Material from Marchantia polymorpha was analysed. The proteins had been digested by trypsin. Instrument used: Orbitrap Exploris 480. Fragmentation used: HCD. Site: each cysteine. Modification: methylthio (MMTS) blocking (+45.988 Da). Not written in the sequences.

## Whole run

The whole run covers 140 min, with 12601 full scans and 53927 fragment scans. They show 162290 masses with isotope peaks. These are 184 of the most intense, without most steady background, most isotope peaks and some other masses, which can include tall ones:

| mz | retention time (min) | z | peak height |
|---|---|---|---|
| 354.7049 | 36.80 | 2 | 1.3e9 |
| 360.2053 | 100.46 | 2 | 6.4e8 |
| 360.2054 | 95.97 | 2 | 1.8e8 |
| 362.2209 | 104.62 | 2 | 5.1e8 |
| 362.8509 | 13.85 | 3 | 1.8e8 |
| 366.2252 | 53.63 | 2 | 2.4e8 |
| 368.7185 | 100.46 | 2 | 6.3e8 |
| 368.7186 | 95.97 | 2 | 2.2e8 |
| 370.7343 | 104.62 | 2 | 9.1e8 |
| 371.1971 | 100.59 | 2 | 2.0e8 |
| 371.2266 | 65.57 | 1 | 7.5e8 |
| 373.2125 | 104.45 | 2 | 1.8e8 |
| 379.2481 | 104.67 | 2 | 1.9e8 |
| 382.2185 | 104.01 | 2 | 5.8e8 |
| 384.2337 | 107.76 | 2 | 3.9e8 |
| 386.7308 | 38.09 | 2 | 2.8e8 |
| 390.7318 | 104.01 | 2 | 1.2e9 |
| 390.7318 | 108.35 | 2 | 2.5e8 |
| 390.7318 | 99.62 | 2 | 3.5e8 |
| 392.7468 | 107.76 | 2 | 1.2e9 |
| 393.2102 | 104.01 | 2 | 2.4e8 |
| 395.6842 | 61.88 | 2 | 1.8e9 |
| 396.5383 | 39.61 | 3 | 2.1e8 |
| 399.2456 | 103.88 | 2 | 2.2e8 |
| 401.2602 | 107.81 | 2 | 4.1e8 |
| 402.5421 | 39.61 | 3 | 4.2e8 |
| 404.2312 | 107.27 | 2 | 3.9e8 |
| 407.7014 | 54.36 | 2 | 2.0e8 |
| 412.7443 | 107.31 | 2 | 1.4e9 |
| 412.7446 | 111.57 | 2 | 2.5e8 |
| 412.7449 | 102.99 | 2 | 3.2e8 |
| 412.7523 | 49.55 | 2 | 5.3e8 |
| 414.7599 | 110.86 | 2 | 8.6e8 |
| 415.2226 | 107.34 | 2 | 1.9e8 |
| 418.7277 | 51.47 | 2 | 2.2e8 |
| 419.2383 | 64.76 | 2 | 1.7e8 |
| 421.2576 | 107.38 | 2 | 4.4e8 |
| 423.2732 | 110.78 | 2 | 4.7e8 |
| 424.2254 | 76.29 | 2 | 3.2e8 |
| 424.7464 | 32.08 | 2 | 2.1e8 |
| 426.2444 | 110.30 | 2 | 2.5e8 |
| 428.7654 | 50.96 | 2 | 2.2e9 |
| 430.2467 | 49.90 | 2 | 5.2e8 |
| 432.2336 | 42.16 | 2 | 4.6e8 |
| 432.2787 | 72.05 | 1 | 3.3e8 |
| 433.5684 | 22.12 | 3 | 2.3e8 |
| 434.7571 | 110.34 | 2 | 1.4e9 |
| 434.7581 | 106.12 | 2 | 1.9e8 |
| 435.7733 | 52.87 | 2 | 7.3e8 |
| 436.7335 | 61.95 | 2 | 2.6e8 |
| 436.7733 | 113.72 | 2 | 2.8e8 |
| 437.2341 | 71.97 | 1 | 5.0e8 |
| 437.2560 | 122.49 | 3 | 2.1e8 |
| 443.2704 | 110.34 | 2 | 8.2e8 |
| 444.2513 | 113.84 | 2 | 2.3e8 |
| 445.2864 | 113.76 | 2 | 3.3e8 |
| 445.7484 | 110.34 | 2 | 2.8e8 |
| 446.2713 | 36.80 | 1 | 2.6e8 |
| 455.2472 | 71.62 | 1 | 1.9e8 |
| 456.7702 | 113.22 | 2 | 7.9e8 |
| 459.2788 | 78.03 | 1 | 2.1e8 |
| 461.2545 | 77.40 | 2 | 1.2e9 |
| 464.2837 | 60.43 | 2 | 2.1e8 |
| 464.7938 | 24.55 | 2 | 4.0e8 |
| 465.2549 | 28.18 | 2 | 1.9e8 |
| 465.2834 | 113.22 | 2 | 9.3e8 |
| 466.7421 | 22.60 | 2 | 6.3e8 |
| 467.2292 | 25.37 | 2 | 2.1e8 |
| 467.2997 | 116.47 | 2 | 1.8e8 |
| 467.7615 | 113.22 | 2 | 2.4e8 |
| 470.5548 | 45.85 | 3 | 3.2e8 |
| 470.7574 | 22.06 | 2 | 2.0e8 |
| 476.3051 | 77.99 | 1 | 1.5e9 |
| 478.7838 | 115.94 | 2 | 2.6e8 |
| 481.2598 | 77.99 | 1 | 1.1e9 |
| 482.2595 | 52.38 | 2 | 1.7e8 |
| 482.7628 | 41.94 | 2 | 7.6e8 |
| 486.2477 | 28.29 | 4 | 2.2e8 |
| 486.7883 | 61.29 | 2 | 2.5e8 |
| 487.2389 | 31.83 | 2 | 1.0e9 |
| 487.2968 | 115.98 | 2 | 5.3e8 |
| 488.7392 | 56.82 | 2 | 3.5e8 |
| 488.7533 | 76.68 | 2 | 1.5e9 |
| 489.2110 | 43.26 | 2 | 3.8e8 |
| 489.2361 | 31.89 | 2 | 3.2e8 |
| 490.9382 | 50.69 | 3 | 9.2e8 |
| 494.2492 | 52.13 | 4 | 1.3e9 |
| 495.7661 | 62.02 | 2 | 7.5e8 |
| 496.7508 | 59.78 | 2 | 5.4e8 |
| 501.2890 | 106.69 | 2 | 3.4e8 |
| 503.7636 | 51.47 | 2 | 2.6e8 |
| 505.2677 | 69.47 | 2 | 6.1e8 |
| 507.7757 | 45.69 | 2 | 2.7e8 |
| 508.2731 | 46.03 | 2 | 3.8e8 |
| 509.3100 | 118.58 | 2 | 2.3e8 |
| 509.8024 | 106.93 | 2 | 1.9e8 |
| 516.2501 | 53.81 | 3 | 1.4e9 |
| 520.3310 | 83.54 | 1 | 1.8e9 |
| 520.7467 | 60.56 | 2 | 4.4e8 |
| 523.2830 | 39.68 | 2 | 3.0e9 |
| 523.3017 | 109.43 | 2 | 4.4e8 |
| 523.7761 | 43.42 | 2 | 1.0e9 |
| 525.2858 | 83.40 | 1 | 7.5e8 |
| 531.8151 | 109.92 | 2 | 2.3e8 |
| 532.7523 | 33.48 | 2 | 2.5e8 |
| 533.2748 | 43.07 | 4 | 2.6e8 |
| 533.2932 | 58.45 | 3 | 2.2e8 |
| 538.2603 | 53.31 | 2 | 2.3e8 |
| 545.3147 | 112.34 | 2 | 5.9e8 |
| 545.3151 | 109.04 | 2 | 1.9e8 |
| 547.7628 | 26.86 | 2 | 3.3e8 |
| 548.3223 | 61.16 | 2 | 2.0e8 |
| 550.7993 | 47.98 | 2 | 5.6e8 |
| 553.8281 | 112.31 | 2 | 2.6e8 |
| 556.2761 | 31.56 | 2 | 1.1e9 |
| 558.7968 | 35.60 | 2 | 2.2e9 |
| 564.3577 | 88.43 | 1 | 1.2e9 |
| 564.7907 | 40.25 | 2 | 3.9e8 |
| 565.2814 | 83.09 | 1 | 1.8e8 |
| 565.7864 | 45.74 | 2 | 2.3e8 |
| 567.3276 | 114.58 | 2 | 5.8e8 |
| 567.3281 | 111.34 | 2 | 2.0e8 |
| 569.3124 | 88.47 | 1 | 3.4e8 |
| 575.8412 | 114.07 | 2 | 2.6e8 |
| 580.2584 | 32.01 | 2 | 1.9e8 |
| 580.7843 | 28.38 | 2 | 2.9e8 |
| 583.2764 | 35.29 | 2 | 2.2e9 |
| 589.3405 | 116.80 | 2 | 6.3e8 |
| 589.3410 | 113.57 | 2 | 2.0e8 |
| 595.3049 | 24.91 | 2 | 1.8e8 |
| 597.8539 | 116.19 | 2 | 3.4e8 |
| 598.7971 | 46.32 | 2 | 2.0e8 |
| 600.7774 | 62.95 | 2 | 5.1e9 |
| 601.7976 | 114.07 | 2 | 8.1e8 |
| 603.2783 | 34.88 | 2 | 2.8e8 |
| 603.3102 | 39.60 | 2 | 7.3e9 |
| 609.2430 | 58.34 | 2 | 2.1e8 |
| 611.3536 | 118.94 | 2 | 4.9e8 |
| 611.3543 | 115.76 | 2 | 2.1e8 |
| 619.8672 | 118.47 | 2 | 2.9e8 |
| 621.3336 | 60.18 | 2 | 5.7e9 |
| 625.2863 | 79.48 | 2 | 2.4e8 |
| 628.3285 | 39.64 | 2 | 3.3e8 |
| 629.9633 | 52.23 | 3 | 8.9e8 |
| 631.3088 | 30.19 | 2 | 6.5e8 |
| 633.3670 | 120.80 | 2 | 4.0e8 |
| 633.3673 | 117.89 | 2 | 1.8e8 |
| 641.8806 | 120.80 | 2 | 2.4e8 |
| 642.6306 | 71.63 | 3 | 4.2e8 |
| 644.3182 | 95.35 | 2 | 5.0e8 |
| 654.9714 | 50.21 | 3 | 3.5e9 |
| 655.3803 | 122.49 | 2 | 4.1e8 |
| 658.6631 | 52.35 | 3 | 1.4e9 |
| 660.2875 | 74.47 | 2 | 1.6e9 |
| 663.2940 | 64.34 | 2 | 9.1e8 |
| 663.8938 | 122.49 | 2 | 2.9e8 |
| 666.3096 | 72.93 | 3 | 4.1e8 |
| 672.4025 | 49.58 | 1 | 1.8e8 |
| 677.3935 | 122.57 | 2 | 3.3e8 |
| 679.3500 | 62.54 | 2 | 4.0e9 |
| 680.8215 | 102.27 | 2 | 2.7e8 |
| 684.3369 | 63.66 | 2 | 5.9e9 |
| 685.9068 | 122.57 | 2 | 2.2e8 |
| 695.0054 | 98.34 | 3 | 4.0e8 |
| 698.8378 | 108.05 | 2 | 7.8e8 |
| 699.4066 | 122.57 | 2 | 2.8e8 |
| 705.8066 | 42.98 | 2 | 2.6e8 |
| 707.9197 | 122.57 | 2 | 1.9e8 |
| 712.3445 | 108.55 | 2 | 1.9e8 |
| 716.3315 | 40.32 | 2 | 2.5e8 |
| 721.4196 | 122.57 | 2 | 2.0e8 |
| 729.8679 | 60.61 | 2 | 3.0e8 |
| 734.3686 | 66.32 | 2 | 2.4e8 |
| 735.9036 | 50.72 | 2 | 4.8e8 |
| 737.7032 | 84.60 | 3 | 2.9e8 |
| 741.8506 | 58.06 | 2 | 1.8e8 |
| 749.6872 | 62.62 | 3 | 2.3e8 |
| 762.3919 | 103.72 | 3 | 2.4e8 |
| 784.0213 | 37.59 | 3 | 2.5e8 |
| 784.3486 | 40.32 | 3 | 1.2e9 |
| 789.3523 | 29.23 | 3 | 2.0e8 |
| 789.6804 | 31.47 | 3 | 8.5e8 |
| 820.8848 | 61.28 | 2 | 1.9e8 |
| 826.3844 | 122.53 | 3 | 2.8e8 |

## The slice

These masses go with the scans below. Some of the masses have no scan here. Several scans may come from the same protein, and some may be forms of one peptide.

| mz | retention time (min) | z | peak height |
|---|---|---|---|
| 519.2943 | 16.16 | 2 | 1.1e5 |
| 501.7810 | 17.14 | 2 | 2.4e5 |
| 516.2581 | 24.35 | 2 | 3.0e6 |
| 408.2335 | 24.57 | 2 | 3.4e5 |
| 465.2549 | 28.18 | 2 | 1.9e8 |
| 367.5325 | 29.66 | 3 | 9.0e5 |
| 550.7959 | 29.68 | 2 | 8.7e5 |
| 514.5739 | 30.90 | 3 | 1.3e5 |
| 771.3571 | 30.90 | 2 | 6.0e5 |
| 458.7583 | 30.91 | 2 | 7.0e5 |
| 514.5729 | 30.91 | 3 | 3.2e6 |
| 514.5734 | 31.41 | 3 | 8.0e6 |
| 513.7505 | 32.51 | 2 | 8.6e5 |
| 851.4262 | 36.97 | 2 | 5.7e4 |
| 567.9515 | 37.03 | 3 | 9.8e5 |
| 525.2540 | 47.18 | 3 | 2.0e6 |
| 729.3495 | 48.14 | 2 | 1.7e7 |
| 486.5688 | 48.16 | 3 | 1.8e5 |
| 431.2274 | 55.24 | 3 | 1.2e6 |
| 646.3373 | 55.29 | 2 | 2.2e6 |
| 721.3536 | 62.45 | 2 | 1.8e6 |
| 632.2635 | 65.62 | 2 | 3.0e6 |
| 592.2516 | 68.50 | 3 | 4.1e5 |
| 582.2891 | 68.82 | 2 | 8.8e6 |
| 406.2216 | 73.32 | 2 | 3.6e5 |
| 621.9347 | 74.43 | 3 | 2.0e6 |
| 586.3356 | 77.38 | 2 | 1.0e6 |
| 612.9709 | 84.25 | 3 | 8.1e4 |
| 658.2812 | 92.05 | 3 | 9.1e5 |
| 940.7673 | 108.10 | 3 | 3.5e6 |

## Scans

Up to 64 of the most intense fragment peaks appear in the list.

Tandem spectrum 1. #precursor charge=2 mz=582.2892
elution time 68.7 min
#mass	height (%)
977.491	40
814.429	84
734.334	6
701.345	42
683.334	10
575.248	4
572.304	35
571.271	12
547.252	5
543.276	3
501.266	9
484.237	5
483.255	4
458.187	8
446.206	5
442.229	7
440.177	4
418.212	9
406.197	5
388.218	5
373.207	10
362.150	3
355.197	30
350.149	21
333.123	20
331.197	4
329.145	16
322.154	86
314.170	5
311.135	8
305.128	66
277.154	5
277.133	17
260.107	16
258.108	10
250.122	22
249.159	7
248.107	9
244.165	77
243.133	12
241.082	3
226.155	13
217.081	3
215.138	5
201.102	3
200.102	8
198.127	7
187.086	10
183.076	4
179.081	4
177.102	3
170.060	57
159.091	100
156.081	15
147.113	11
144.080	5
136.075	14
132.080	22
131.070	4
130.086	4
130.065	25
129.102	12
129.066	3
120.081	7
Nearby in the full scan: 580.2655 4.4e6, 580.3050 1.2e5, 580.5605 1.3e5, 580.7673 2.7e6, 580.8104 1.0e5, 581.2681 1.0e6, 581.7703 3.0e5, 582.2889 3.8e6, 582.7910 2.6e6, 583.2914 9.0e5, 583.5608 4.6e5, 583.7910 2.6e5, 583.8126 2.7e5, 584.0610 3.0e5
Possible peptides:
1. WYLEAQEPK, 99%
Assigned peaks:
y1 147.113
y2 244.165
y3 373.207
y4 501.266
y5 572.304
y6 701.345
y7 814.429
y8 977.491
b2 350.149
y1-H2O 129.102
y1-NH3 130.086
y2-H2O 226.155
y3-H2O 355.197
y4-H2O 483.255
y4-NH3 484.237
y6-H2O 683.334
a2 322.154
int AQ 200.102
int LE-CO 215.138
int LE 243.133
int YL-CO 249.159
int QE 258.108
int YL 277.154
int EAQ-H2O 311.135
int LEA 314.170
int EAQ 329.145
int YLE 406.197
int LEAQ 442.229
int EAQE 458.187
imm(Y) 136.075
imm(W) 159.091

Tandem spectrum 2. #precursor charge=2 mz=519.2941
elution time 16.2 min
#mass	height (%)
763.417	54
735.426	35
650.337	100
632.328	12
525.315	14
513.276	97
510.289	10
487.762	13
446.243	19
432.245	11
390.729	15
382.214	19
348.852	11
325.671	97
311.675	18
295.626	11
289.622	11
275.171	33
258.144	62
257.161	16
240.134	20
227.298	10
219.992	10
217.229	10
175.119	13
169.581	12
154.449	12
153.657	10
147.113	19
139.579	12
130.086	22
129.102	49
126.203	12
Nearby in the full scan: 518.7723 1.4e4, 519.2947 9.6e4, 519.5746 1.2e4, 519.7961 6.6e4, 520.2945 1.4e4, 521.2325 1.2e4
Possible peptides:
1. RQLDHLQK, 70%
Assigned peaks:
y1 147.113
y2 275.171
y4 525.315
b4 513.276
b5 650.337
b5^2 325.671
b6 763.417
b6^2 382.214
b7^2 446.243
y1-H2O 129.102
y1-NH3 130.086
y2-H2O 257.161
y2-NH3 258.144
b5-H2O 632.328
a6 735.426
precursor-H2O^2 510.289

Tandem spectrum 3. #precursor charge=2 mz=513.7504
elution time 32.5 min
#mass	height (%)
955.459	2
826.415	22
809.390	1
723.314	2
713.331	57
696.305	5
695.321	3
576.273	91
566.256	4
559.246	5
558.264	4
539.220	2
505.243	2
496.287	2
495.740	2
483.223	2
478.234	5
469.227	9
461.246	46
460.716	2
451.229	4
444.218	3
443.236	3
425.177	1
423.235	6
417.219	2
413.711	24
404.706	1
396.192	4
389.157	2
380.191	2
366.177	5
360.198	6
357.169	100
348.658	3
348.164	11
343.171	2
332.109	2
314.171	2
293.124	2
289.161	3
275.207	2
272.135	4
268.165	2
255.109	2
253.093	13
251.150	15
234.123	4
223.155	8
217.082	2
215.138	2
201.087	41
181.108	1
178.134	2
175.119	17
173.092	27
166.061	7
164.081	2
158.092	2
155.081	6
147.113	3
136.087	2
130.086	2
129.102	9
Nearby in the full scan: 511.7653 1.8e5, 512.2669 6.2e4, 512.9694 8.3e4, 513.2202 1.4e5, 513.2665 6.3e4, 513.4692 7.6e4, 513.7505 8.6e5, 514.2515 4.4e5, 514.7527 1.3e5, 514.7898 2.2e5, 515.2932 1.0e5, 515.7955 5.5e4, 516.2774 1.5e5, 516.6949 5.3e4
Possible peptides:
1. AELHDTANR, 99%
Assigned peaks:
y1 175.119
y2 289.161
y3 360.198
y4 461.246
y5 576.273
y6 713.331
y6^2 357.169
y7 826.415
y7^2 413.711
y8 955.459
y8^2 478.234
b2 201.087
b3 314.171
b4 451.229
b5 566.256
y1-NH3 158.092
y2-NH3 272.135
y3-NH3 343.171
y4-H2O 443.236
y4-NH3 444.218
y5-H2O 558.264
y5-NH3 559.246
y6-H2O 695.321
y6-NH3 696.305
y6-H2O^2 348.164
y6-NH3^2 348.658
y7-NH3 809.390
y7-H2O^2 404.706
y8-H2O^2 469.227
a2 173.092
a4 423.235
precursor-NH3^2 505.243
int DT 217.082
int LH-CO 223.155
int LH 251.150
int HD 253.093
int LHD 366.177
int ELH 380.191
int HDTA 425.177

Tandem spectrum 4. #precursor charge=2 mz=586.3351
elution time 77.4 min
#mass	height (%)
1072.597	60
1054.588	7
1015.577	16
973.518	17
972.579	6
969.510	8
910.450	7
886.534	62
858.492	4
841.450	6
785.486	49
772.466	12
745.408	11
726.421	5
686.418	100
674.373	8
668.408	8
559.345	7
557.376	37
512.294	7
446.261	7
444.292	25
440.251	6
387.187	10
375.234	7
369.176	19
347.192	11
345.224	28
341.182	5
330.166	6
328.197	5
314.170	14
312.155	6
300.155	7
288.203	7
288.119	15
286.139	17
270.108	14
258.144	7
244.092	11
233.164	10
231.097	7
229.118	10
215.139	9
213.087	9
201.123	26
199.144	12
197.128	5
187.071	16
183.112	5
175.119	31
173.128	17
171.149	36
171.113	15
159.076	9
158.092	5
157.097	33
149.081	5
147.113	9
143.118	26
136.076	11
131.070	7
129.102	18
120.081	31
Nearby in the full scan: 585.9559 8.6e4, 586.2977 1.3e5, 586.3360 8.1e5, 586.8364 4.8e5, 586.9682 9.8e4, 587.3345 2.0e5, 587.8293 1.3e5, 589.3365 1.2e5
Possible peptides:
1. VGETVELVGLR, 90%
Assigned peaks:
y1 175.119
y2 288.203
y3 345.224
y4 444.292
y5 557.376
y6 686.418
y7 785.486
y8 886.534
y9 1015.577
y10 1072.597
b2 157.097
b3 286.139
b4 387.187
y1-NH3 158.092
y3-NH3 328.197
y6-H2O 668.408
y10-H2O 1054.588
b4-H2O 369.176
a2 129.102
a3 258.144
int GL-CO 143.118
int GE-CO 159.076
int GL 171.113
int TV-CO 173.128
int TV-H2O 183.112
int GE 187.071
int TV 201.123
int ET-H2O 213.087
int VE 229.118
int ET 231.097
int GET-H2O 270.108
int GET 288.119
int ETV-H2O 312.155
int ETV 330.166

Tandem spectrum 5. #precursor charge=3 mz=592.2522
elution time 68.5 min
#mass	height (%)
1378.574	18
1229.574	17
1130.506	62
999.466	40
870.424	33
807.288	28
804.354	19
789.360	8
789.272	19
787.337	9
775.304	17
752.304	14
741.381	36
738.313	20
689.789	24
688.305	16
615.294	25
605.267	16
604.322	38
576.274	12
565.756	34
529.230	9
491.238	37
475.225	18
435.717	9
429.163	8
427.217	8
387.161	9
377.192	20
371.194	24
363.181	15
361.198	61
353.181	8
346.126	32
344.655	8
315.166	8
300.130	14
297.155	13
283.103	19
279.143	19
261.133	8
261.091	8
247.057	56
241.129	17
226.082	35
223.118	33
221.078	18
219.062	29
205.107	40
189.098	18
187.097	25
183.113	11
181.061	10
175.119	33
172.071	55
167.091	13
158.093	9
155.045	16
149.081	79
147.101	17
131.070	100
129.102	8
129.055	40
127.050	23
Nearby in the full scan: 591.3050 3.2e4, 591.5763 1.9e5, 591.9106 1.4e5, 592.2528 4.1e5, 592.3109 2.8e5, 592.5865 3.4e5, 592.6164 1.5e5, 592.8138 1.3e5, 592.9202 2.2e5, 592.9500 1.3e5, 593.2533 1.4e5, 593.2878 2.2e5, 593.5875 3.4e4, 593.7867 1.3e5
Possible peptides:
1. GNQPCVMEEHLQGMR, 99%
Assigned peaks:
y1 175.119
y3 363.181
y4 491.238
y5 604.322
y6 741.381
y6^2 371.194
y7 870.424
y7^2 435.717
y8 999.466
y9 1130.506
y9^2 565.756
y10 1229.574
y10^2 615.294
y11 1378.574
y11^2 689.789
y12^2 738.313
b2 172.071
b3 300.130
y1-NH3 158.093
b2-NH3 155.045
b3-NH3 283.103
int PCV 346.126

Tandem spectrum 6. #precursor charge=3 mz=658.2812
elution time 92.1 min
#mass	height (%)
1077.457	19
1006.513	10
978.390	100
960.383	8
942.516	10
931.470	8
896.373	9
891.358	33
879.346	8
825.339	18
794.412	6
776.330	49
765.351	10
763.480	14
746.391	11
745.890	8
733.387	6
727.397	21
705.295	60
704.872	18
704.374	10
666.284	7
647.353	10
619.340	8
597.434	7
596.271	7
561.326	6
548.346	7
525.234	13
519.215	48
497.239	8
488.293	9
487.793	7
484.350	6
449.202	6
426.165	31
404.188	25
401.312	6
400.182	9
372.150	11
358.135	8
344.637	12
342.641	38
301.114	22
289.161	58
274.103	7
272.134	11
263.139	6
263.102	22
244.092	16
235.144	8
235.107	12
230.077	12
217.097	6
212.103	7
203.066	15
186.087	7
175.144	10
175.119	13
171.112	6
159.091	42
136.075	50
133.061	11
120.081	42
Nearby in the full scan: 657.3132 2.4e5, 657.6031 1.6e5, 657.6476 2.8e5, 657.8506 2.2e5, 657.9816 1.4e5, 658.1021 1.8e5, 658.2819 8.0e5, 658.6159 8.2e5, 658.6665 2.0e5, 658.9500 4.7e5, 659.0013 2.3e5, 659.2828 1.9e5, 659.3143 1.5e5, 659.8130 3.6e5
Possible peptides:
1. FDYVANDAVSDAWDDNR, 99%
Assigned peaks:
y1 175.119
y2 289.161
y3 404.188
y4 519.215
y5 705.295
y6 776.330
y7 891.358
y8 978.390
y9 1077.457
b2 263.102
b3 426.165
b4 525.234
b5 596.271
b7 825.339
b8 896.373
y2-NH3 272.134
y5-NH3^2 344.637
y8-H2O 960.383
b8-NH3 879.346
a2 235.107
a4 497.239
int VA 171.112
int AN 186.087
int SD 203.066
int ND 230.077
int YV-CO 235.144
int YV 263.139
int SDA 274.103
int AND 301.114
int ANDA 372.150
int VAND 400.182
int DYVA 449.202
imm(F) 120.081
imm(Y) 136.075
imm(W) 159.091

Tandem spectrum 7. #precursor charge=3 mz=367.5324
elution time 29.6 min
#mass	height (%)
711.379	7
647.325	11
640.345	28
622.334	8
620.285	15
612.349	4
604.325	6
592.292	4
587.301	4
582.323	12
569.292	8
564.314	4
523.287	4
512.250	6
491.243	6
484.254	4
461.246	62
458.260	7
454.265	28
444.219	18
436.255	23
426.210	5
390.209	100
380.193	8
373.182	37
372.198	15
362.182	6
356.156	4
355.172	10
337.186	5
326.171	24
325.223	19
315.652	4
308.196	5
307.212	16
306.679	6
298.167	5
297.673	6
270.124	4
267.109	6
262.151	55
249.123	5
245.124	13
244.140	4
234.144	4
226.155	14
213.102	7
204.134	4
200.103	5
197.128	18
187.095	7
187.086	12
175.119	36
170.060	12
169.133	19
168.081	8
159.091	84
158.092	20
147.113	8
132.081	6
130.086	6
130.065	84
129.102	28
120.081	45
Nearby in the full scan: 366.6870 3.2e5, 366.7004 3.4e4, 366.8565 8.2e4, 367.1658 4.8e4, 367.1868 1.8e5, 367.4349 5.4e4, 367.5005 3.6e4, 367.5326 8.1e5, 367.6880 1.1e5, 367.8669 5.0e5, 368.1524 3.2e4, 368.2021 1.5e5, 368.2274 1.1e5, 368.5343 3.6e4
Possible peptides:
1. KPVEWAQSR, 99%
Assigned peaks:
y1 175.119
y2 262.151
y3 390.209
y4 461.246
y5 647.325
b2 226.155
b3 325.223
b4 454.265
b5 640.345
b6 711.379
y1-NH3 158.092
y2-H2O 244.140
y2-NH3 245.124
y3-H2O 372.198
y3-NH3 373.182
y3-NH3^2 187.095
y4-NH3 444.219
y5-NH3^2 315.652
b3-H2O 307.212
b3-NH3 308.196
b4-H2O 436.255
b5-H2O 622.334
a5 612.349
int PV-CO 169.133
int PV 197.128
int AQ 200.103
int PVE 326.171
int PVEW 512.250
imm(W) 159.091

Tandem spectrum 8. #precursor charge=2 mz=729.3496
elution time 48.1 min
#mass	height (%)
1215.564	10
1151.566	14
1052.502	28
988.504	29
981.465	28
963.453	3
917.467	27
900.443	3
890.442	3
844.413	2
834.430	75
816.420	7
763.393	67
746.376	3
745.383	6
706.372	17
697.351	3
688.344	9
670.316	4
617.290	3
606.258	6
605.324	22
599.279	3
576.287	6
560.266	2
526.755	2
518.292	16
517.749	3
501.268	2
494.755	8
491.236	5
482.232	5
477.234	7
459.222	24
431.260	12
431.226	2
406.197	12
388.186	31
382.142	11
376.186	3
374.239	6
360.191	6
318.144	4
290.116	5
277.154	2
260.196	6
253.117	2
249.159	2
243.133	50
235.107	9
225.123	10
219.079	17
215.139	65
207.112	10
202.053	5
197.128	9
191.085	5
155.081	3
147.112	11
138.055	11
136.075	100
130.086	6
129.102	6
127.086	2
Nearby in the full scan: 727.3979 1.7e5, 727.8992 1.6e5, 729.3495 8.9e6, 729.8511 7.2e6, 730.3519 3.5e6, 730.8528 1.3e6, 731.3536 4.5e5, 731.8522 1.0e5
Possible peptides:
1. ELYAM(+15.99)AGTSSGNLK, 99%
Assigned peaks:
y1 147.112
y2 260.196
y3 374.239
y4 431.260
y5 518.292
y6 605.324
y7 706.372
y8 763.393
y9 834.430
y10 981.465
y10^2 491.236
y11 1052.502
y11^2 526.755
y12 1215.564
b2 243.133
b3 406.197
b4 477.234
y1-H2O 129.102
y1-NH3 130.086
y5-NH3 501.268
y8-H2O 745.383
y9-H2O 816.420
y10-CH4SO 917.467
y10-H2O 963.453
y10-H2O^2 482.232
y11-CH4SO 988.504
y11-CH4SO^2 494.755
y11-H2O^2 517.749
y12-CH4SO 1151.566
y12-H2O^2 599.279
b2-H2O 225.123
b3-H2O 388.186
b4-H2O 459.222
b5-H2O 606.258
a2 215.139
precursor-CH4SO^2 697.351
int AM(+15.99)-CO 191.085
int YA-CO 207.112
int AM(+15.99) 219.079
int YA 235.107
int LY-CO 249.159
int LY 277.154
int AM(+15.99)A 290.116
int YAM(+15.99) 382.142
imm(Y) 136.075

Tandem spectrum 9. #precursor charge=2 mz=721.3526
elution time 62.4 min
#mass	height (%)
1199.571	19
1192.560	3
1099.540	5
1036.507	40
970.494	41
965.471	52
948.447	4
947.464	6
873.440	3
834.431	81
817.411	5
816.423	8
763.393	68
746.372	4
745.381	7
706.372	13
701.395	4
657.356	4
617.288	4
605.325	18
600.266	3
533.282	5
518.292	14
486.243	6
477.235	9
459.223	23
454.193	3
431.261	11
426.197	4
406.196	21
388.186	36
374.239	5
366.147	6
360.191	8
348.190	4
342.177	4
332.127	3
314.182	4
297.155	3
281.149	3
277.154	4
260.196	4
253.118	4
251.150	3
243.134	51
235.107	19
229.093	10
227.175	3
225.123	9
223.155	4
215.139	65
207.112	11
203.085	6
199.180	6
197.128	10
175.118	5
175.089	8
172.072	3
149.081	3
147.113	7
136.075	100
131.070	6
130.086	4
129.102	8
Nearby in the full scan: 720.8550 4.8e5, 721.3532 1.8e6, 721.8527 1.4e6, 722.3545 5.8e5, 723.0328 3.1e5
Compared with scan 8, the neutral mass is about 15.99 Da lighter. Shared peaks include scan 8's y2, y3, y4, y5, y6, y7, y8 and y9. Moved by the same mass: scan 8's y10 to 965.471, y11 to 1036.507, y12 to 1199.571.
Possible peptides:
1. ELYAMAGTSSGNLK, 99%
Assigned peaks:
y1 147.113
y2 260.196
y3 374.239
y4 431.261
y5 518.292
y6 605.325
y7 706.372
y8 763.393
y9 834.431
y10 965.471
y11 1036.507
y12 1199.571
b2 243.134
b3 406.196
b4 477.235
y1-H2O 129.102
y1-NH3 130.086
y8-H2O 745.381
y8-NH3 746.372
y9-H2O 816.423
y9-NH3 817.411
y10-H2O 947.464
y10-NH3 948.447
b2-H2O 225.123
b3-H2O 388.186
b4-H2O 459.223
a2 215.139
int GN 172.072
int AM-CO 175.089
int AM 203.085
int YA-CO 207.112
int YA 235.107
int LY 277.154
int LYA 348.190
int YAM 366.147
imm(Y) 136.075

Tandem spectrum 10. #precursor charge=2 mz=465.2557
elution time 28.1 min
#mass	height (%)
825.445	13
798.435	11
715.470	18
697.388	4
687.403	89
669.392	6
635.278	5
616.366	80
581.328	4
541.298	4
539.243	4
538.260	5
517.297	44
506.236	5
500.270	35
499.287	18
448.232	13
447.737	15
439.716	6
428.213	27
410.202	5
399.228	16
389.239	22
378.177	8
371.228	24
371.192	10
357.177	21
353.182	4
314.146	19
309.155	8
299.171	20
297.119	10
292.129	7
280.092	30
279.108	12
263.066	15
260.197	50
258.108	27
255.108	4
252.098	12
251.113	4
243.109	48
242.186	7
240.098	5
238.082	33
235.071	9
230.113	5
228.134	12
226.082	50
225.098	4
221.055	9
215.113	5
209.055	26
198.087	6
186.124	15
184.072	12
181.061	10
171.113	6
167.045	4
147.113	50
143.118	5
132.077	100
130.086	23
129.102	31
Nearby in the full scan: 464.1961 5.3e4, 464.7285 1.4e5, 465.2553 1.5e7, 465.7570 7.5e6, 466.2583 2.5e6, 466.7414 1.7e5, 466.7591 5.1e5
Possible peptides:
1. NQAVQELK, 99%
Assigned peaks:
y1 147.113
y2 260.197
y3 389.239
y4 517.297
y5 616.366
y6 687.403
b2 243.109
b3 314.146
y1-H2O 129.102
y1-NH3 130.086
y2-H2O 242.186
y3-H2O 371.228
y4-H2O 499.287
y4-NH3 500.270
y6-H2O 669.392
y7-NH3 798.435
y7-H2O^2 399.228
b2-H2O 225.098
b2-NH3 226.082
b3-NH3 297.119
a2 215.113
int AV-CO 143.118
int AV 171.113
int VQ 228.134
int QE-CO 230.113
int QE-H2O 240.098
int QE 258.108
int QAV 299.171
int QEL-H2O 353.182
int VQE 357.177
int QEL 371.192
int AVQE 428.213

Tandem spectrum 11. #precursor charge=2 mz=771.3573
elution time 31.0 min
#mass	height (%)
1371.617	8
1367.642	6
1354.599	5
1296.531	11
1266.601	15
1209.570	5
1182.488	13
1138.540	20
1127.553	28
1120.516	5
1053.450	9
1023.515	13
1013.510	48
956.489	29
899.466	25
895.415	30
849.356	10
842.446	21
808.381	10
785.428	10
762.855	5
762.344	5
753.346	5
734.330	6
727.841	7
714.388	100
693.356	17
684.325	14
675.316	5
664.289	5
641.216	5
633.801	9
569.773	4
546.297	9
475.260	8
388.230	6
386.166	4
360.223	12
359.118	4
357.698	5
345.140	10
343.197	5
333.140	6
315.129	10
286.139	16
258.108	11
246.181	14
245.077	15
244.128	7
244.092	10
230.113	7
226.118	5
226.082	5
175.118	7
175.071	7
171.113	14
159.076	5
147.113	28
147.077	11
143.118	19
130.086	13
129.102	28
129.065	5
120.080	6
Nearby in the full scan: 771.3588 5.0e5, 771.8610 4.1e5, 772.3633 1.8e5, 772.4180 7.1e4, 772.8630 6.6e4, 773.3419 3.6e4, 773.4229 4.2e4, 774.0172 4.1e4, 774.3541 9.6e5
Possible peptides:
1. SSTGADKSDGFENVK, 99%
Assigned peaks:
y1 147.113
y2 246.181
y3 360.223
y6 693.356
y7 808.381
y8 895.415
y9 1023.515
y10 1138.540
y10^2 569.773
y11 1209.570
y12 1266.601
y12^2 633.801
y13 1367.642
y13^2 684.325
y14^2 727.841
b2 175.071
b4 333.140
b8 734.330
b9 849.356
b11 1053.450
b12 1182.488
b13 1296.531
y1-H2O 129.102
y1-NH3 130.086
y3-NH3 343.197
y10-H2O 1120.516
y13-H2O^2 675.316
b3-H2O 258.108
b4-H2O 315.129
b5-H2O 386.166
a2 147.077
precursor-H2O^2 762.344
int GA 129.065
int TG 159.076
int EN-H2O 226.082
int TGA 230.113
int EN 244.092
int DK 244.128
int TGAD 345.140
imm(F) 120.080
Likely co-fragmented peptide: AVDENGGGGAPAASAAAR/2 at m/z 771.37, with b2 171.113, y1 175.118, b3 286.139, y4 388.230, y5 475.260, y6 546.297, y8 714.388, y9 785.428, y10 842.446, y11 899.466, y12 956.489, y13 1013.510, y14 1127.553, y16 1371.617

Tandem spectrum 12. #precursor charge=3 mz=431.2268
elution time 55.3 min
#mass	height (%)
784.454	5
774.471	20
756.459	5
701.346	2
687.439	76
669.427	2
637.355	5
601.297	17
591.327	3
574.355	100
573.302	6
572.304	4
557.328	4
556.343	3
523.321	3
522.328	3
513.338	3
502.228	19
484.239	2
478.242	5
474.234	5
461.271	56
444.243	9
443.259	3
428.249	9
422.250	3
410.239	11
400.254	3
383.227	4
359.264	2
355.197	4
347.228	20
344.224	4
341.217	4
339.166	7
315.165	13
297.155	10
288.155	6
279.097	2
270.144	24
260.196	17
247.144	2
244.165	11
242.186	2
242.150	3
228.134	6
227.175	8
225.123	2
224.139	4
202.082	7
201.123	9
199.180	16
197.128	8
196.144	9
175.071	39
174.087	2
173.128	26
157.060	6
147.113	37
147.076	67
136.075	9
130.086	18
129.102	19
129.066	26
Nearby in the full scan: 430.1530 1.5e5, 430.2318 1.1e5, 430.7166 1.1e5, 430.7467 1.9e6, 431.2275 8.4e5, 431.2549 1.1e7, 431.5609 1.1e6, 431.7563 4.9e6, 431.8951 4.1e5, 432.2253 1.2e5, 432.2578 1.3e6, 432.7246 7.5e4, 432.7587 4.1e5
Compared with scan 1, the neutral mass is about 128.09 Da heavier. Recurring here: that scan's y1, y2, y5 and y6. Moved by the same mass: that scan's b2 to 478.242 (b3 here).
Possible peptides:
1. KWYLEAQEPK, 90%
Assigned peaks:
y1 147.113
y2 244.165
y5 572.304
y6 701.346
b3 478.242
b4 591.327
y1-H2O 129.102
y1-NH3 130.086
y3-H2O 355.197
y4-NH3 484.239
imm(Y) 136.075

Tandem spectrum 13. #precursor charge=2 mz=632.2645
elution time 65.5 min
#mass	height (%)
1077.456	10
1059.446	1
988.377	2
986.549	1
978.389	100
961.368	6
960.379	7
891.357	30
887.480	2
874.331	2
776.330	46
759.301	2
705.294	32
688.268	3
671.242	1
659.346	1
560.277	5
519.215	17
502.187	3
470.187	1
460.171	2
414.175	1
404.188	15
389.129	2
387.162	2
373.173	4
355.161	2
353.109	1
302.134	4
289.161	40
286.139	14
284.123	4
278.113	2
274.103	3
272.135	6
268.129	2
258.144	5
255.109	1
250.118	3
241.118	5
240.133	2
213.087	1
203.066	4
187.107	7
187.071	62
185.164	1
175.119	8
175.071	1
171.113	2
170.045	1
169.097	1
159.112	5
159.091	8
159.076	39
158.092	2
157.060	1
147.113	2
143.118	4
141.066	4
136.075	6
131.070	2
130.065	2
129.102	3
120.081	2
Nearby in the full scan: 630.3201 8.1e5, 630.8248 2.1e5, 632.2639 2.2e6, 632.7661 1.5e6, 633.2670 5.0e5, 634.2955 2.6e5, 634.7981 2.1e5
Against scan 6, this peptide measures about 709.31 Da lighter. Recurring here: scan 6's y2, y3, y4, y5, y6, y7, y8 and y9. Shifted by that mass: scan 6's b8 to 187.071 (b2 here).
Possible peptides:
1. DAVSDAWDDNR, 99%
Assigned peaks:
y1 175.119
y2 289.161
y3 404.188
y4 519.215
y5 705.294
y6 776.330
y7 891.357
y8 978.389
y9 1077.456
b2 187.071
b3 286.139
b4 373.173
y1-NH3 158.092
y2-NH3 272.135
y3-NH3 387.162
y4-NH3 502.187
y5-NH3 688.268
y6-NH3 759.301
y7-NH3 874.331
y8-H2O 960.379
y8-NH3 961.368
y9-H2O 1059.446
b3-H2O 268.129
b4-H2O 355.161
b5-H2O 470.187
a2 159.076
a3 258.144
int AV-CO 143.118
int VS-CO 159.112
int VS-H2O 169.097
int AV 171.113
int SD-CO 175.071
int VS 187.107
int SD 203.066
int SDA 274.103
int VSD-H2O 284.123
int VSD 302.134
imm(W) 159.091

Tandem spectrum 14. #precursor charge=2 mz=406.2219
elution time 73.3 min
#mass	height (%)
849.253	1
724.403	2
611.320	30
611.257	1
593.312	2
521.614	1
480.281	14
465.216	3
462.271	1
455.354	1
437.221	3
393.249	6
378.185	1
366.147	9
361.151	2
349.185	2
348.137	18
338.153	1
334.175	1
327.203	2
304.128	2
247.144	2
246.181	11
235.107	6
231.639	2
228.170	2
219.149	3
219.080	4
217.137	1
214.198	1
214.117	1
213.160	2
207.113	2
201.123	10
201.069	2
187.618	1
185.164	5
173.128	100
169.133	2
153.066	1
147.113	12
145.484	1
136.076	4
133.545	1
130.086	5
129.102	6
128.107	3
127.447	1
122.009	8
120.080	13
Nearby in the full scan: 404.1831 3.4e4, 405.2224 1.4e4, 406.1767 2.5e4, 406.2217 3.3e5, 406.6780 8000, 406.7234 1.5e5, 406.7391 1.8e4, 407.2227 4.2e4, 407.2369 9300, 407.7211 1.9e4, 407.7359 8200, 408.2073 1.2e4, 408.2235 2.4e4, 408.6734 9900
Possible peptides:
1. SLMSFVK, 99%
Assigned peaks:
y1 147.113
y2 246.181
y3 393.249
y4 480.281
y5 611.320
y6 724.403
b2 201.123
y1-H2O 129.102
y1-NH3 130.086
y2-H2O 228.170
y4-H2O 462.271
y4-H2O^2 231.639
y5-H2O 593.312
a2 173.128
int MS-H2O 201.069
int SF-CO 207.113
int MS 219.080
int FV-CO 219.149
int SF 235.107
int FV 247.144
int SFV 334.175
int MSF-H2O 348.137
int MSF 366.147
int MSFV 465.216
imm(F) 120.080

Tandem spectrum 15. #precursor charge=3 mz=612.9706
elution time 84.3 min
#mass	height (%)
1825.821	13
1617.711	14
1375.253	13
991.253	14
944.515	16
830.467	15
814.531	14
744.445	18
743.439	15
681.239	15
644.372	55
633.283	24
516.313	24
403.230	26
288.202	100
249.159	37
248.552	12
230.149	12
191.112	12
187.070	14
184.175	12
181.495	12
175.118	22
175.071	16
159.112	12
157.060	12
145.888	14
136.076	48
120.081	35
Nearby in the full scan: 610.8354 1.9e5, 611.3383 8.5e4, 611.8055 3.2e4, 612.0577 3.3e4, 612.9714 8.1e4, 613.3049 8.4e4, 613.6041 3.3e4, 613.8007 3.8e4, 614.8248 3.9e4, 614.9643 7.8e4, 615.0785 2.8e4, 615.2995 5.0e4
Possible peptides:
1. IYGETDDVNSVQLDIR, 99%
Assigned peaks:
y1 175.118
y2 288.202
y3 403.230
y4 516.313
y5 644.372
y6 743.439
y7 830.467
y8 944.515
a2 249.159
int GE 187.070
imm(Y) 136.076

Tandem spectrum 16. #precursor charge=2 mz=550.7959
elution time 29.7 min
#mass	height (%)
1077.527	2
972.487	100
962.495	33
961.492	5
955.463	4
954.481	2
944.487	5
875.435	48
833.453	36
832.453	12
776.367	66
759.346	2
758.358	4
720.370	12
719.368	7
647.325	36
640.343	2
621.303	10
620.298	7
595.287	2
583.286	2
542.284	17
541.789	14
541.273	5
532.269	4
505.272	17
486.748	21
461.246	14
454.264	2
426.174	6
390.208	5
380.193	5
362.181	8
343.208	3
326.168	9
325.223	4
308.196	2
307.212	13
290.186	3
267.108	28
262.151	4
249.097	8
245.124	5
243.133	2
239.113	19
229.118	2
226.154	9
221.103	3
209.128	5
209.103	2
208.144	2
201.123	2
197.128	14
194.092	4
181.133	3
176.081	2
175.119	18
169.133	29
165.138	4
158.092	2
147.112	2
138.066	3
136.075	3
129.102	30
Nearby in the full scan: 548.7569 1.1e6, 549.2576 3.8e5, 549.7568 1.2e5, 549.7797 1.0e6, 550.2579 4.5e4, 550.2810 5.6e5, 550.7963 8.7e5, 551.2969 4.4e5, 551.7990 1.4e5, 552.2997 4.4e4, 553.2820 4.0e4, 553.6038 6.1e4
The same neutral mass as scan 7, in a different charge state and at about the same time. The peaks in common include scan 7's b3, b4, b5, y1, y2, y3, y4 and y5.
Possible peptides:
1. KPVEWAQSR, 99%
Assigned peaks:
y1 175.119
y2 262.151
y3 390.208
y4 461.246
y5 647.325
y6 776.367
y7 875.435
y8 972.487
y8^2 486.748
b2 226.154
b3 325.223
b4 454.264
b5 640.343
y1-NH3 158.092
y2-NH3 245.124
y6-H2O 758.358
y6-NH3 759.346
y8-H2O 954.481
y8-NH3 955.463
b2-H2O 208.144
b2-NH3 209.128
b3-H2O 307.212
b3-NH3 308.196
precursor-H2O^2 541.789
precursor-NH3^2 542.284
int PV-CO 169.133
int PV 197.128
int VE-CO 201.123
int VE 229.118
int PVE 326.168
int PVEWA 583.286

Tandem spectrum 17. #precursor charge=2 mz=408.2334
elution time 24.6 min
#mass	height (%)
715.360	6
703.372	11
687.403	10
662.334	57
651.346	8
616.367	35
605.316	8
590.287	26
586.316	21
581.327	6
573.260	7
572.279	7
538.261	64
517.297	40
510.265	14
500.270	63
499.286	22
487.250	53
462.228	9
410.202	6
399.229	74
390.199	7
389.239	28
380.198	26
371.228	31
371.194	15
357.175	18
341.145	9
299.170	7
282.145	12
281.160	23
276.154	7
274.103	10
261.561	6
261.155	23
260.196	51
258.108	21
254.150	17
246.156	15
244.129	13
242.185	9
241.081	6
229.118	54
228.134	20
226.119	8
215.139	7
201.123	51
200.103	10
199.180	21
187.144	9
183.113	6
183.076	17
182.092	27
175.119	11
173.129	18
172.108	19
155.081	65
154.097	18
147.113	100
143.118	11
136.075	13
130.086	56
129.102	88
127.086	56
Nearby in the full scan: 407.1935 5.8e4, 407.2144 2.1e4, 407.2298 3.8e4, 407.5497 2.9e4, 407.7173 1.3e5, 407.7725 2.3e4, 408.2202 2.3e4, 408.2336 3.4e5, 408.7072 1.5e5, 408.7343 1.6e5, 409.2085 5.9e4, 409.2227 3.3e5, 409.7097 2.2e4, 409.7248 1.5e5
Compared with scan 10, this peptide measures about 114.04 Da lighter. Shared peaks include that scan's y1, y2, y3, y4, y5 and y6. Moved by the same mass: scan 10's b3 to 200.103 (b2 here).
Possible peptides:
1. QAVQELK, 99%
Assigned peaks:
y1 147.113
y2 260.196
y3 389.239
y4 517.297
y5 616.367
y6 687.403
b2 200.103
b3 299.170
y1-H2O 129.102
y1-NH3 130.086
y2-H2O 242.185
y3-H2O 371.228
y4-H2O 499.286
y4-NH3 500.270
b2-H2O 182.092
b2-NH3 183.076
b3-H2O 281.160
b3-NH3 282.145
b4-NH3 410.202
b5-H2O 538.261
b6-H2O 651.346
a2 172.108
precursor-H2O^2 399.229
int VQ 228.134
int QE 258.108
int VQE 357.175
int QEL 371.194

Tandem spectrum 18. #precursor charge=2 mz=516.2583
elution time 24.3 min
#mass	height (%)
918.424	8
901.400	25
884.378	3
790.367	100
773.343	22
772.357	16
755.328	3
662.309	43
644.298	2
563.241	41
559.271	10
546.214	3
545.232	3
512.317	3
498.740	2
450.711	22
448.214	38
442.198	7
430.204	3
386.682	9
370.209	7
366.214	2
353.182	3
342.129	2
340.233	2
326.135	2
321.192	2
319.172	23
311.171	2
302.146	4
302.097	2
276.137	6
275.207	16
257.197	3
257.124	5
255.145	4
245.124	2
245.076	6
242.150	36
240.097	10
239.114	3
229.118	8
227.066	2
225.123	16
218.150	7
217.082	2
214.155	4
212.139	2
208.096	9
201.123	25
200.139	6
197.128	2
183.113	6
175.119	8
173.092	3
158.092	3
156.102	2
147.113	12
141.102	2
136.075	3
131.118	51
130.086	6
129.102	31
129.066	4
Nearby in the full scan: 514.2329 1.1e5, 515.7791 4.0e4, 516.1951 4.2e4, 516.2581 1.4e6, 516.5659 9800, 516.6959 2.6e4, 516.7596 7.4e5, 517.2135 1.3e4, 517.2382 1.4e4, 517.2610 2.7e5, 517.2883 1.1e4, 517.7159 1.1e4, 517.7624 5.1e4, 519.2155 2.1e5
Possible peptides:
1. LQQVDEGSR, 99%
Assigned peaks:
y1 175.119
y3 319.172
y4 448.214
y5 563.241
y6 662.309
y7 790.367
y8 918.424
b2 242.150
b3 370.209
y1-NH3 158.092
y2-NH3 245.124
y3-NH3 302.146
y4-H2O 430.204
y5-H2O 545.232
y5-NH3 546.214
y6-H2O 644.298
y7-H2O 772.357
y7-NH3 773.343
y7-H2O^2 386.682
y8-NH3 901.400
y8-H2O^2 450.711
b2-NH3 225.123
b3-NH3 353.182
a2 214.155
int DE-CO 217.082
int DE-H2O 227.066
int DE 245.076
int QQ 257.124
int DEG 302.097

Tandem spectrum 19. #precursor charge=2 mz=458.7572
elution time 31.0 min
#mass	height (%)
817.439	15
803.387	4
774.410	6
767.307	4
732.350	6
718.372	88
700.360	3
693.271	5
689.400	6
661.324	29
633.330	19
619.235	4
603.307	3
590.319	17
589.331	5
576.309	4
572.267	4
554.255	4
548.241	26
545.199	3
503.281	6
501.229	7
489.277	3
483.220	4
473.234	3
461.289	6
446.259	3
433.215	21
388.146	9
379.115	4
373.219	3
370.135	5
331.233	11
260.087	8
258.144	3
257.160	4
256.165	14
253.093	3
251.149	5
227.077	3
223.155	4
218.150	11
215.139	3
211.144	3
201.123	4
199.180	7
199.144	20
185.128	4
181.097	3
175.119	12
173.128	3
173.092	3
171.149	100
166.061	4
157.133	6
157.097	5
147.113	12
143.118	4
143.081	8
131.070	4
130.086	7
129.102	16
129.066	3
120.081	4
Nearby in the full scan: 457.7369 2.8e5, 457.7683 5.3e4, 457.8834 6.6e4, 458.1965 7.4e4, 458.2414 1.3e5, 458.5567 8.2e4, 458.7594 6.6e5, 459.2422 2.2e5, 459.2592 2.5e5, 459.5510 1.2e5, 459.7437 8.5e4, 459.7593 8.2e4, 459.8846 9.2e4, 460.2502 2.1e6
Possible peptides:
1. VVGASGDLAK, 99%
Assigned peaks:
y1 147.113
y2 218.150
y3 331.233
y4 446.259
y5 503.281
y6 590.319
y8 718.372
y9 817.439
b2 199.144
b3 256.165
y1-H2O 129.102
y1-NH3 130.086
y2-NH3 201.123
y8-H2O 700.360
a2 171.149
int GA 129.066
int VG 157.097
int LA-CO 157.133
int LA 185.128
int SGD 260.087

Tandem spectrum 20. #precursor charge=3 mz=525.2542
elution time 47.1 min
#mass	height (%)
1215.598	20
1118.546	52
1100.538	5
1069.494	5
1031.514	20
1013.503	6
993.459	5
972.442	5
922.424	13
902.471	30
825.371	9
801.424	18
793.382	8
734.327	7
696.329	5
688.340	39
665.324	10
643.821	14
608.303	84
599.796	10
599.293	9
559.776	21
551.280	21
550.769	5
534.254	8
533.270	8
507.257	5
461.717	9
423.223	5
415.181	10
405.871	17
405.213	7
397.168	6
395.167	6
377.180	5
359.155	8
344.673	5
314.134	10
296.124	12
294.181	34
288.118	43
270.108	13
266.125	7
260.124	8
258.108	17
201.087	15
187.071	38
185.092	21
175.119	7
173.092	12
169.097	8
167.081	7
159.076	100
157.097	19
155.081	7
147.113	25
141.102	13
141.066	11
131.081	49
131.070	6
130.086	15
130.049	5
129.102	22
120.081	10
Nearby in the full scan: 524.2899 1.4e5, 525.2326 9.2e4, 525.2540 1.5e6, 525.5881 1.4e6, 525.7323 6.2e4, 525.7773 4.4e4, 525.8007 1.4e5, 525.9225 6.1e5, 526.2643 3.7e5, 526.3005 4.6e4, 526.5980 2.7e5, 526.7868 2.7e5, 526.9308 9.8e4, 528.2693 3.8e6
Possible peptides:
1. TGEAPSETLHQEFK, 99%
Assigned peaks:
y1 147.113
y2 294.181
y3 423.223
y4 551.280
y5 688.340
y5^2 344.673
y6 801.424
y7 902.471
y8 1031.514
y9 1118.546
y9^2 559.776
y10 1215.598
y10^2 608.303
y11^2 643.821
b2 159.076
b3 288.118
b4 359.155
y1-H2O 129.102
y1-NH3 130.086
y3-H2O 405.213
y4-H2O 533.270
y4-NH3 534.254
y8-H2O 1013.503
y8-H2O^2 507.257
y9-H2O 1100.538
y9-H2O^2 550.769
y10-H2O^2 599.293
b2-H2O 141.066
b3-H2O 270.108
a2 131.081
a3 260.124
int AP-CO 141.102
int PS-CO 157.097
int PS-H2O 167.081
int AP 169.097
int EA-CO 173.092
int PS 185.092
int GE 187.071
int EA 201.087
int QE 258.108
int HQ 266.125
int PSE-H2O 296.124
int PSE 314.134
int HQE 395.167
int PSET 415.181
int PSETLH 665.324
imm(F) 120.081
y10-H2O^2+i 599.796

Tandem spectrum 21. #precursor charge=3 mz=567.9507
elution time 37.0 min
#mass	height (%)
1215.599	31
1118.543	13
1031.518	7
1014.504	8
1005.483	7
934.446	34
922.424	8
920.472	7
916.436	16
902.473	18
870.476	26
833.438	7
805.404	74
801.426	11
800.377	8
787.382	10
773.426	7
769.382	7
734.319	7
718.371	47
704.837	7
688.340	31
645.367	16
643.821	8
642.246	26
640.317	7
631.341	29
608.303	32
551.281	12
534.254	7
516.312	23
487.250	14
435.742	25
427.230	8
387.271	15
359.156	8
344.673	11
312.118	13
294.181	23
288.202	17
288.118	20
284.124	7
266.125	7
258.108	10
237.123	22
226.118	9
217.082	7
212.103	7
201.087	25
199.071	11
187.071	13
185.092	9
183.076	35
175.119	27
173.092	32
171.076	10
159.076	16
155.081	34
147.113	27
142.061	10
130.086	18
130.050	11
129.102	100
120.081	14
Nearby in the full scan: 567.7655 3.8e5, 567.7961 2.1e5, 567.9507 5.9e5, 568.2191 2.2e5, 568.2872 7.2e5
Compared with scan 20, the neutral mass is about 128.09 Da heavier. Recurring here: that scan's y5^2, y6, y7, y8, y9, y10, y10^2 and y11^2. Shifted by that mass: that scan's b4 to 487.250 (b5 here).
Possible peptides:
1. KTGEAPSETLHQEFK, 99%
Assigned peaks:
y1 147.113
y2 294.181
y4 551.281
y5 688.340
y5^2 344.673
y6 801.426
y7 902.473
y8 1031.518
y9 1118.543
y10 1215.599
y10^2 608.303
y11^2 643.821
y14^2 787.382
b5 487.250
b8 800.377
b10 1014.504
b12^2 640.317
b13^2 704.837
y1-H2O 129.102
y1-NH3 130.086
y4-NH3 534.254
int GEA 258.108
int TGE 288.118
int TGEA 359.156
imm(F) 120.081

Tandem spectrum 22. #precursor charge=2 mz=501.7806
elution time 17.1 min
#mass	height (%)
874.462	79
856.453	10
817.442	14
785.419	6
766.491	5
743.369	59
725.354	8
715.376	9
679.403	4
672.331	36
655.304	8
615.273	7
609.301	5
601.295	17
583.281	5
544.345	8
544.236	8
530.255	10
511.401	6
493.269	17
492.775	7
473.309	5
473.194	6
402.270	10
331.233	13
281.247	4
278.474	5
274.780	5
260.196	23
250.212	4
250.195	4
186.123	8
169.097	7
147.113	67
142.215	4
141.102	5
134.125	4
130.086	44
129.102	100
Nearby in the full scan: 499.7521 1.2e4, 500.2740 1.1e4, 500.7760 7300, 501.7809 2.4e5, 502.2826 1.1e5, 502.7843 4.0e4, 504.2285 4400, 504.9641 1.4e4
Possible peptides:
1. KGGSEAAAALK, 99%
Assigned peaks:
y1 147.113
y2 260.196
y3 331.233
y4 402.270
y5 473.309
y6 544.345
y9 817.442
y10 874.462
b2 186.123
b6 530.255
b7 601.295
b8 672.331
b9 743.369
b10 856.453
y1-H2O 129.102
y1-NH3 130.086
b2-NH3 169.097
b7-H2O 583.281
b8-NH3 655.304
b9-H2O 725.354
a9 715.376
precursor-H2O^2 492.775
precursor-NH3^2 493.269

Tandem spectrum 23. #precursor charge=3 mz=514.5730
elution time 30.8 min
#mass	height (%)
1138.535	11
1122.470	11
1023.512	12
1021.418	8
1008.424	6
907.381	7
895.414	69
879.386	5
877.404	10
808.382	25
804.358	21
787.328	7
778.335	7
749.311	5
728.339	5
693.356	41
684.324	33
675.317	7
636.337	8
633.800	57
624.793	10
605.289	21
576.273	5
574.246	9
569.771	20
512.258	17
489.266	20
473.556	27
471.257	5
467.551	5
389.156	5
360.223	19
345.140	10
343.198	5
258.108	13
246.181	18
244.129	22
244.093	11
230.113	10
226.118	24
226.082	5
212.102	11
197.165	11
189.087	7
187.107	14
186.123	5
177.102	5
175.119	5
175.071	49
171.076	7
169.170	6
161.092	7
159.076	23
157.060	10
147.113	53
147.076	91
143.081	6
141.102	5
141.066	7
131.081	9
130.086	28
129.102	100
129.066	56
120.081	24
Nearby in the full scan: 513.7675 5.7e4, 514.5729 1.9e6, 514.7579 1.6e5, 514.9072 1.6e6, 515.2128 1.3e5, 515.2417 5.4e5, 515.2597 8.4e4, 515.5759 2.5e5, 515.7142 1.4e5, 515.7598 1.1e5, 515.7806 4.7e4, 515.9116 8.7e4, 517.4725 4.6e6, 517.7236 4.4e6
The same neutral mass as scan 11, at another charge and at about the same time. The peaks in common include that scan's y6, y7, y8, y9, y10, y10^2, y12^2 and y13^2.
Possible peptides:
1. SSTGADKSDGFENVK, 99%
Assigned peaks:
y1 147.113
y2 246.181
y3 360.223
y4 489.266
y5 636.337
y6 693.356
y7 808.382
y8 895.414
y9 1023.512
y9^2 512.258
y10 1138.535
y10^2 569.771
y11^2 605.289
y12^2 633.800
y13^2 684.324
b2 175.071
y1-H2O 129.102
y1-NH3 130.086
y3-NH3 343.198
y4-H2O 471.257
y8-H2O 877.404
y12-H2O^2 624.793
y13-H2O^2 675.317
b2-H2O 157.060
b3-H2O 258.108
a2 147.076
int GA 129.066
int TG-CO 131.081
int TG-H2O 141.066
int TG 159.076
int ST-CO 161.092
int ST-H2O 171.076
int ST 189.087
int TGA-H2O 212.102
int EN-H2O 226.082
int TGA 230.113
int EN 244.093
int DK 244.129
int TGAD 345.140
imm(F) 120.081

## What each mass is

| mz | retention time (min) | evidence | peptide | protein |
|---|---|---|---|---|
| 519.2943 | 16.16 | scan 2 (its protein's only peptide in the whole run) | RQLDHLQK (uncertain) | rps2, if the peptide is right (rests on one peptide) |
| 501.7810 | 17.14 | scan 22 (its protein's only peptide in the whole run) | KGGSEAAAALK | RNA-polymerase II-associated protein 3-like C-terminal domain-containing protein (A0AAF6BJB7) (rests on one peptide) |
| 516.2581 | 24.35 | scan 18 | LQQVDEGSR | Uncharacterized protein (A0A176WL04) |
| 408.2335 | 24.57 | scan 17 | QAVQELK | Uncharacterized protein (A0A176WL04) |
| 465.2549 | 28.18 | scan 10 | NQAVQELK | Uncharacterized protein (A0A176WL04) |
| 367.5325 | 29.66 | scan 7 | KPVEWAQSR | Uncharacterized protein (A0A176WL04) |
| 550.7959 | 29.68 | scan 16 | KPVEWAQSR | Uncharacterized protein (A0A176WL04) |
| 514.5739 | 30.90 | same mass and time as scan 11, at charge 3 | SSTGADKSDGFENVK | Uncharacterized protein (A0A176VZX2) |
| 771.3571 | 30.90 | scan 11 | SSTGADKSDGFENVK | Uncharacterized protein (A0A176VZX2) |
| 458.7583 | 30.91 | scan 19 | VVGASGDLAK | Glucose-6-phosphate 1-dehydrogenase (A0A176WCP8) |
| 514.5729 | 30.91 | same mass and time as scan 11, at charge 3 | SSTGADKSDGFENVK | Uncharacterized protein (A0A176VZX2) |
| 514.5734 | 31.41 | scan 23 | SSTGADKSDGFENVK | Uncharacterized protein (A0A176VZX2) |
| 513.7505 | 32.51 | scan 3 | AELHDTANR | Uncharacterized protein (A0A176WL04) |
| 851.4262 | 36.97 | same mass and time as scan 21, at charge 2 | KTGEAPSETLHQEFK | Glucose-6-phosphate 1-dehydrogenase (A0A176WCP8) |
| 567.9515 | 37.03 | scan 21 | KTGEAPSETLHQEFK | Glucose-6-phosphate 1-dehydrogenase (A0A176WCP8) |
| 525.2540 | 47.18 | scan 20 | TGEAPSETLHQEFK | Glucose-6-phosphate 1-dehydrogenase (A0A176WCP8) |
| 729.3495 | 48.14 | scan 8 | ELYAM(+15.99)AGTSSGNLK | Uncharacterized protein (A0A176WL04) |
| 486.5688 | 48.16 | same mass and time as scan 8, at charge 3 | ELYAM(+15.99)AGTSSGNLK | Uncharacterized protein (A0A176WL04) |
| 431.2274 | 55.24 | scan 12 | KWYLEAQEPK | Uncharacterized protein (A0A176WL04) |
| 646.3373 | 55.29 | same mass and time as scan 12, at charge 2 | KWYLEAQEPK | Uncharacterized protein (A0A176WL04) |
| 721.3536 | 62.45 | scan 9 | ELYAMAGTSSGNLK | Uncharacterized protein (A0A176WL04) |
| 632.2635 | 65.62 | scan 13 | DAVSDAWDDNR | Uncharacterized protein (A0A176WL04) |
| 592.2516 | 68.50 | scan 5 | GNQPCVMEEHLQGMR | Uncharacterized protein (A0A176WL04) |
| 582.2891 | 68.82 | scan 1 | WYLEAQEPK | Uncharacterized protein (A0A176WL04) |
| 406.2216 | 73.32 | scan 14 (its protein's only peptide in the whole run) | SLMSFVK | Glycosyltransferase (A0AAF6BSI2) (rests on one peptide) |
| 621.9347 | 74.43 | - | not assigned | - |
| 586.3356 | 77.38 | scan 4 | VGETVELVGLR | - |
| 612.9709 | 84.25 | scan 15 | IYGETDDVNSVQLDIR | Magnesium-protoporphyrin IX methyltransferase C-terminal domain-containing protein (A0A176VXG3) |
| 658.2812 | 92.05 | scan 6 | FDYVANDAVSDAWDDNR | Uncharacterized protein (A0A176WL04) |
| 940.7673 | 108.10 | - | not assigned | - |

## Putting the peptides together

- Scans 1, 3, 5, 6, 7, 8, 9, 10, 12, 13, 16, 17 and 18: 11 peptides of Uncharacterized protein (AXG93_399s1250, A0A176WL04). These scans cover residues 2080-2088, 2097-2105, 2144-2170, 2176-2190, 2197-2210 and 2220-2236 of its 2243 residues.
- Scans 19, 20 and 21: 3 peptides of Glucose-6-phosphate 1-dehydrogenase (AXG93_3893s1350, A0A176WCP8). These scans cover residues 107-121 and 138-147 of its 646 residues.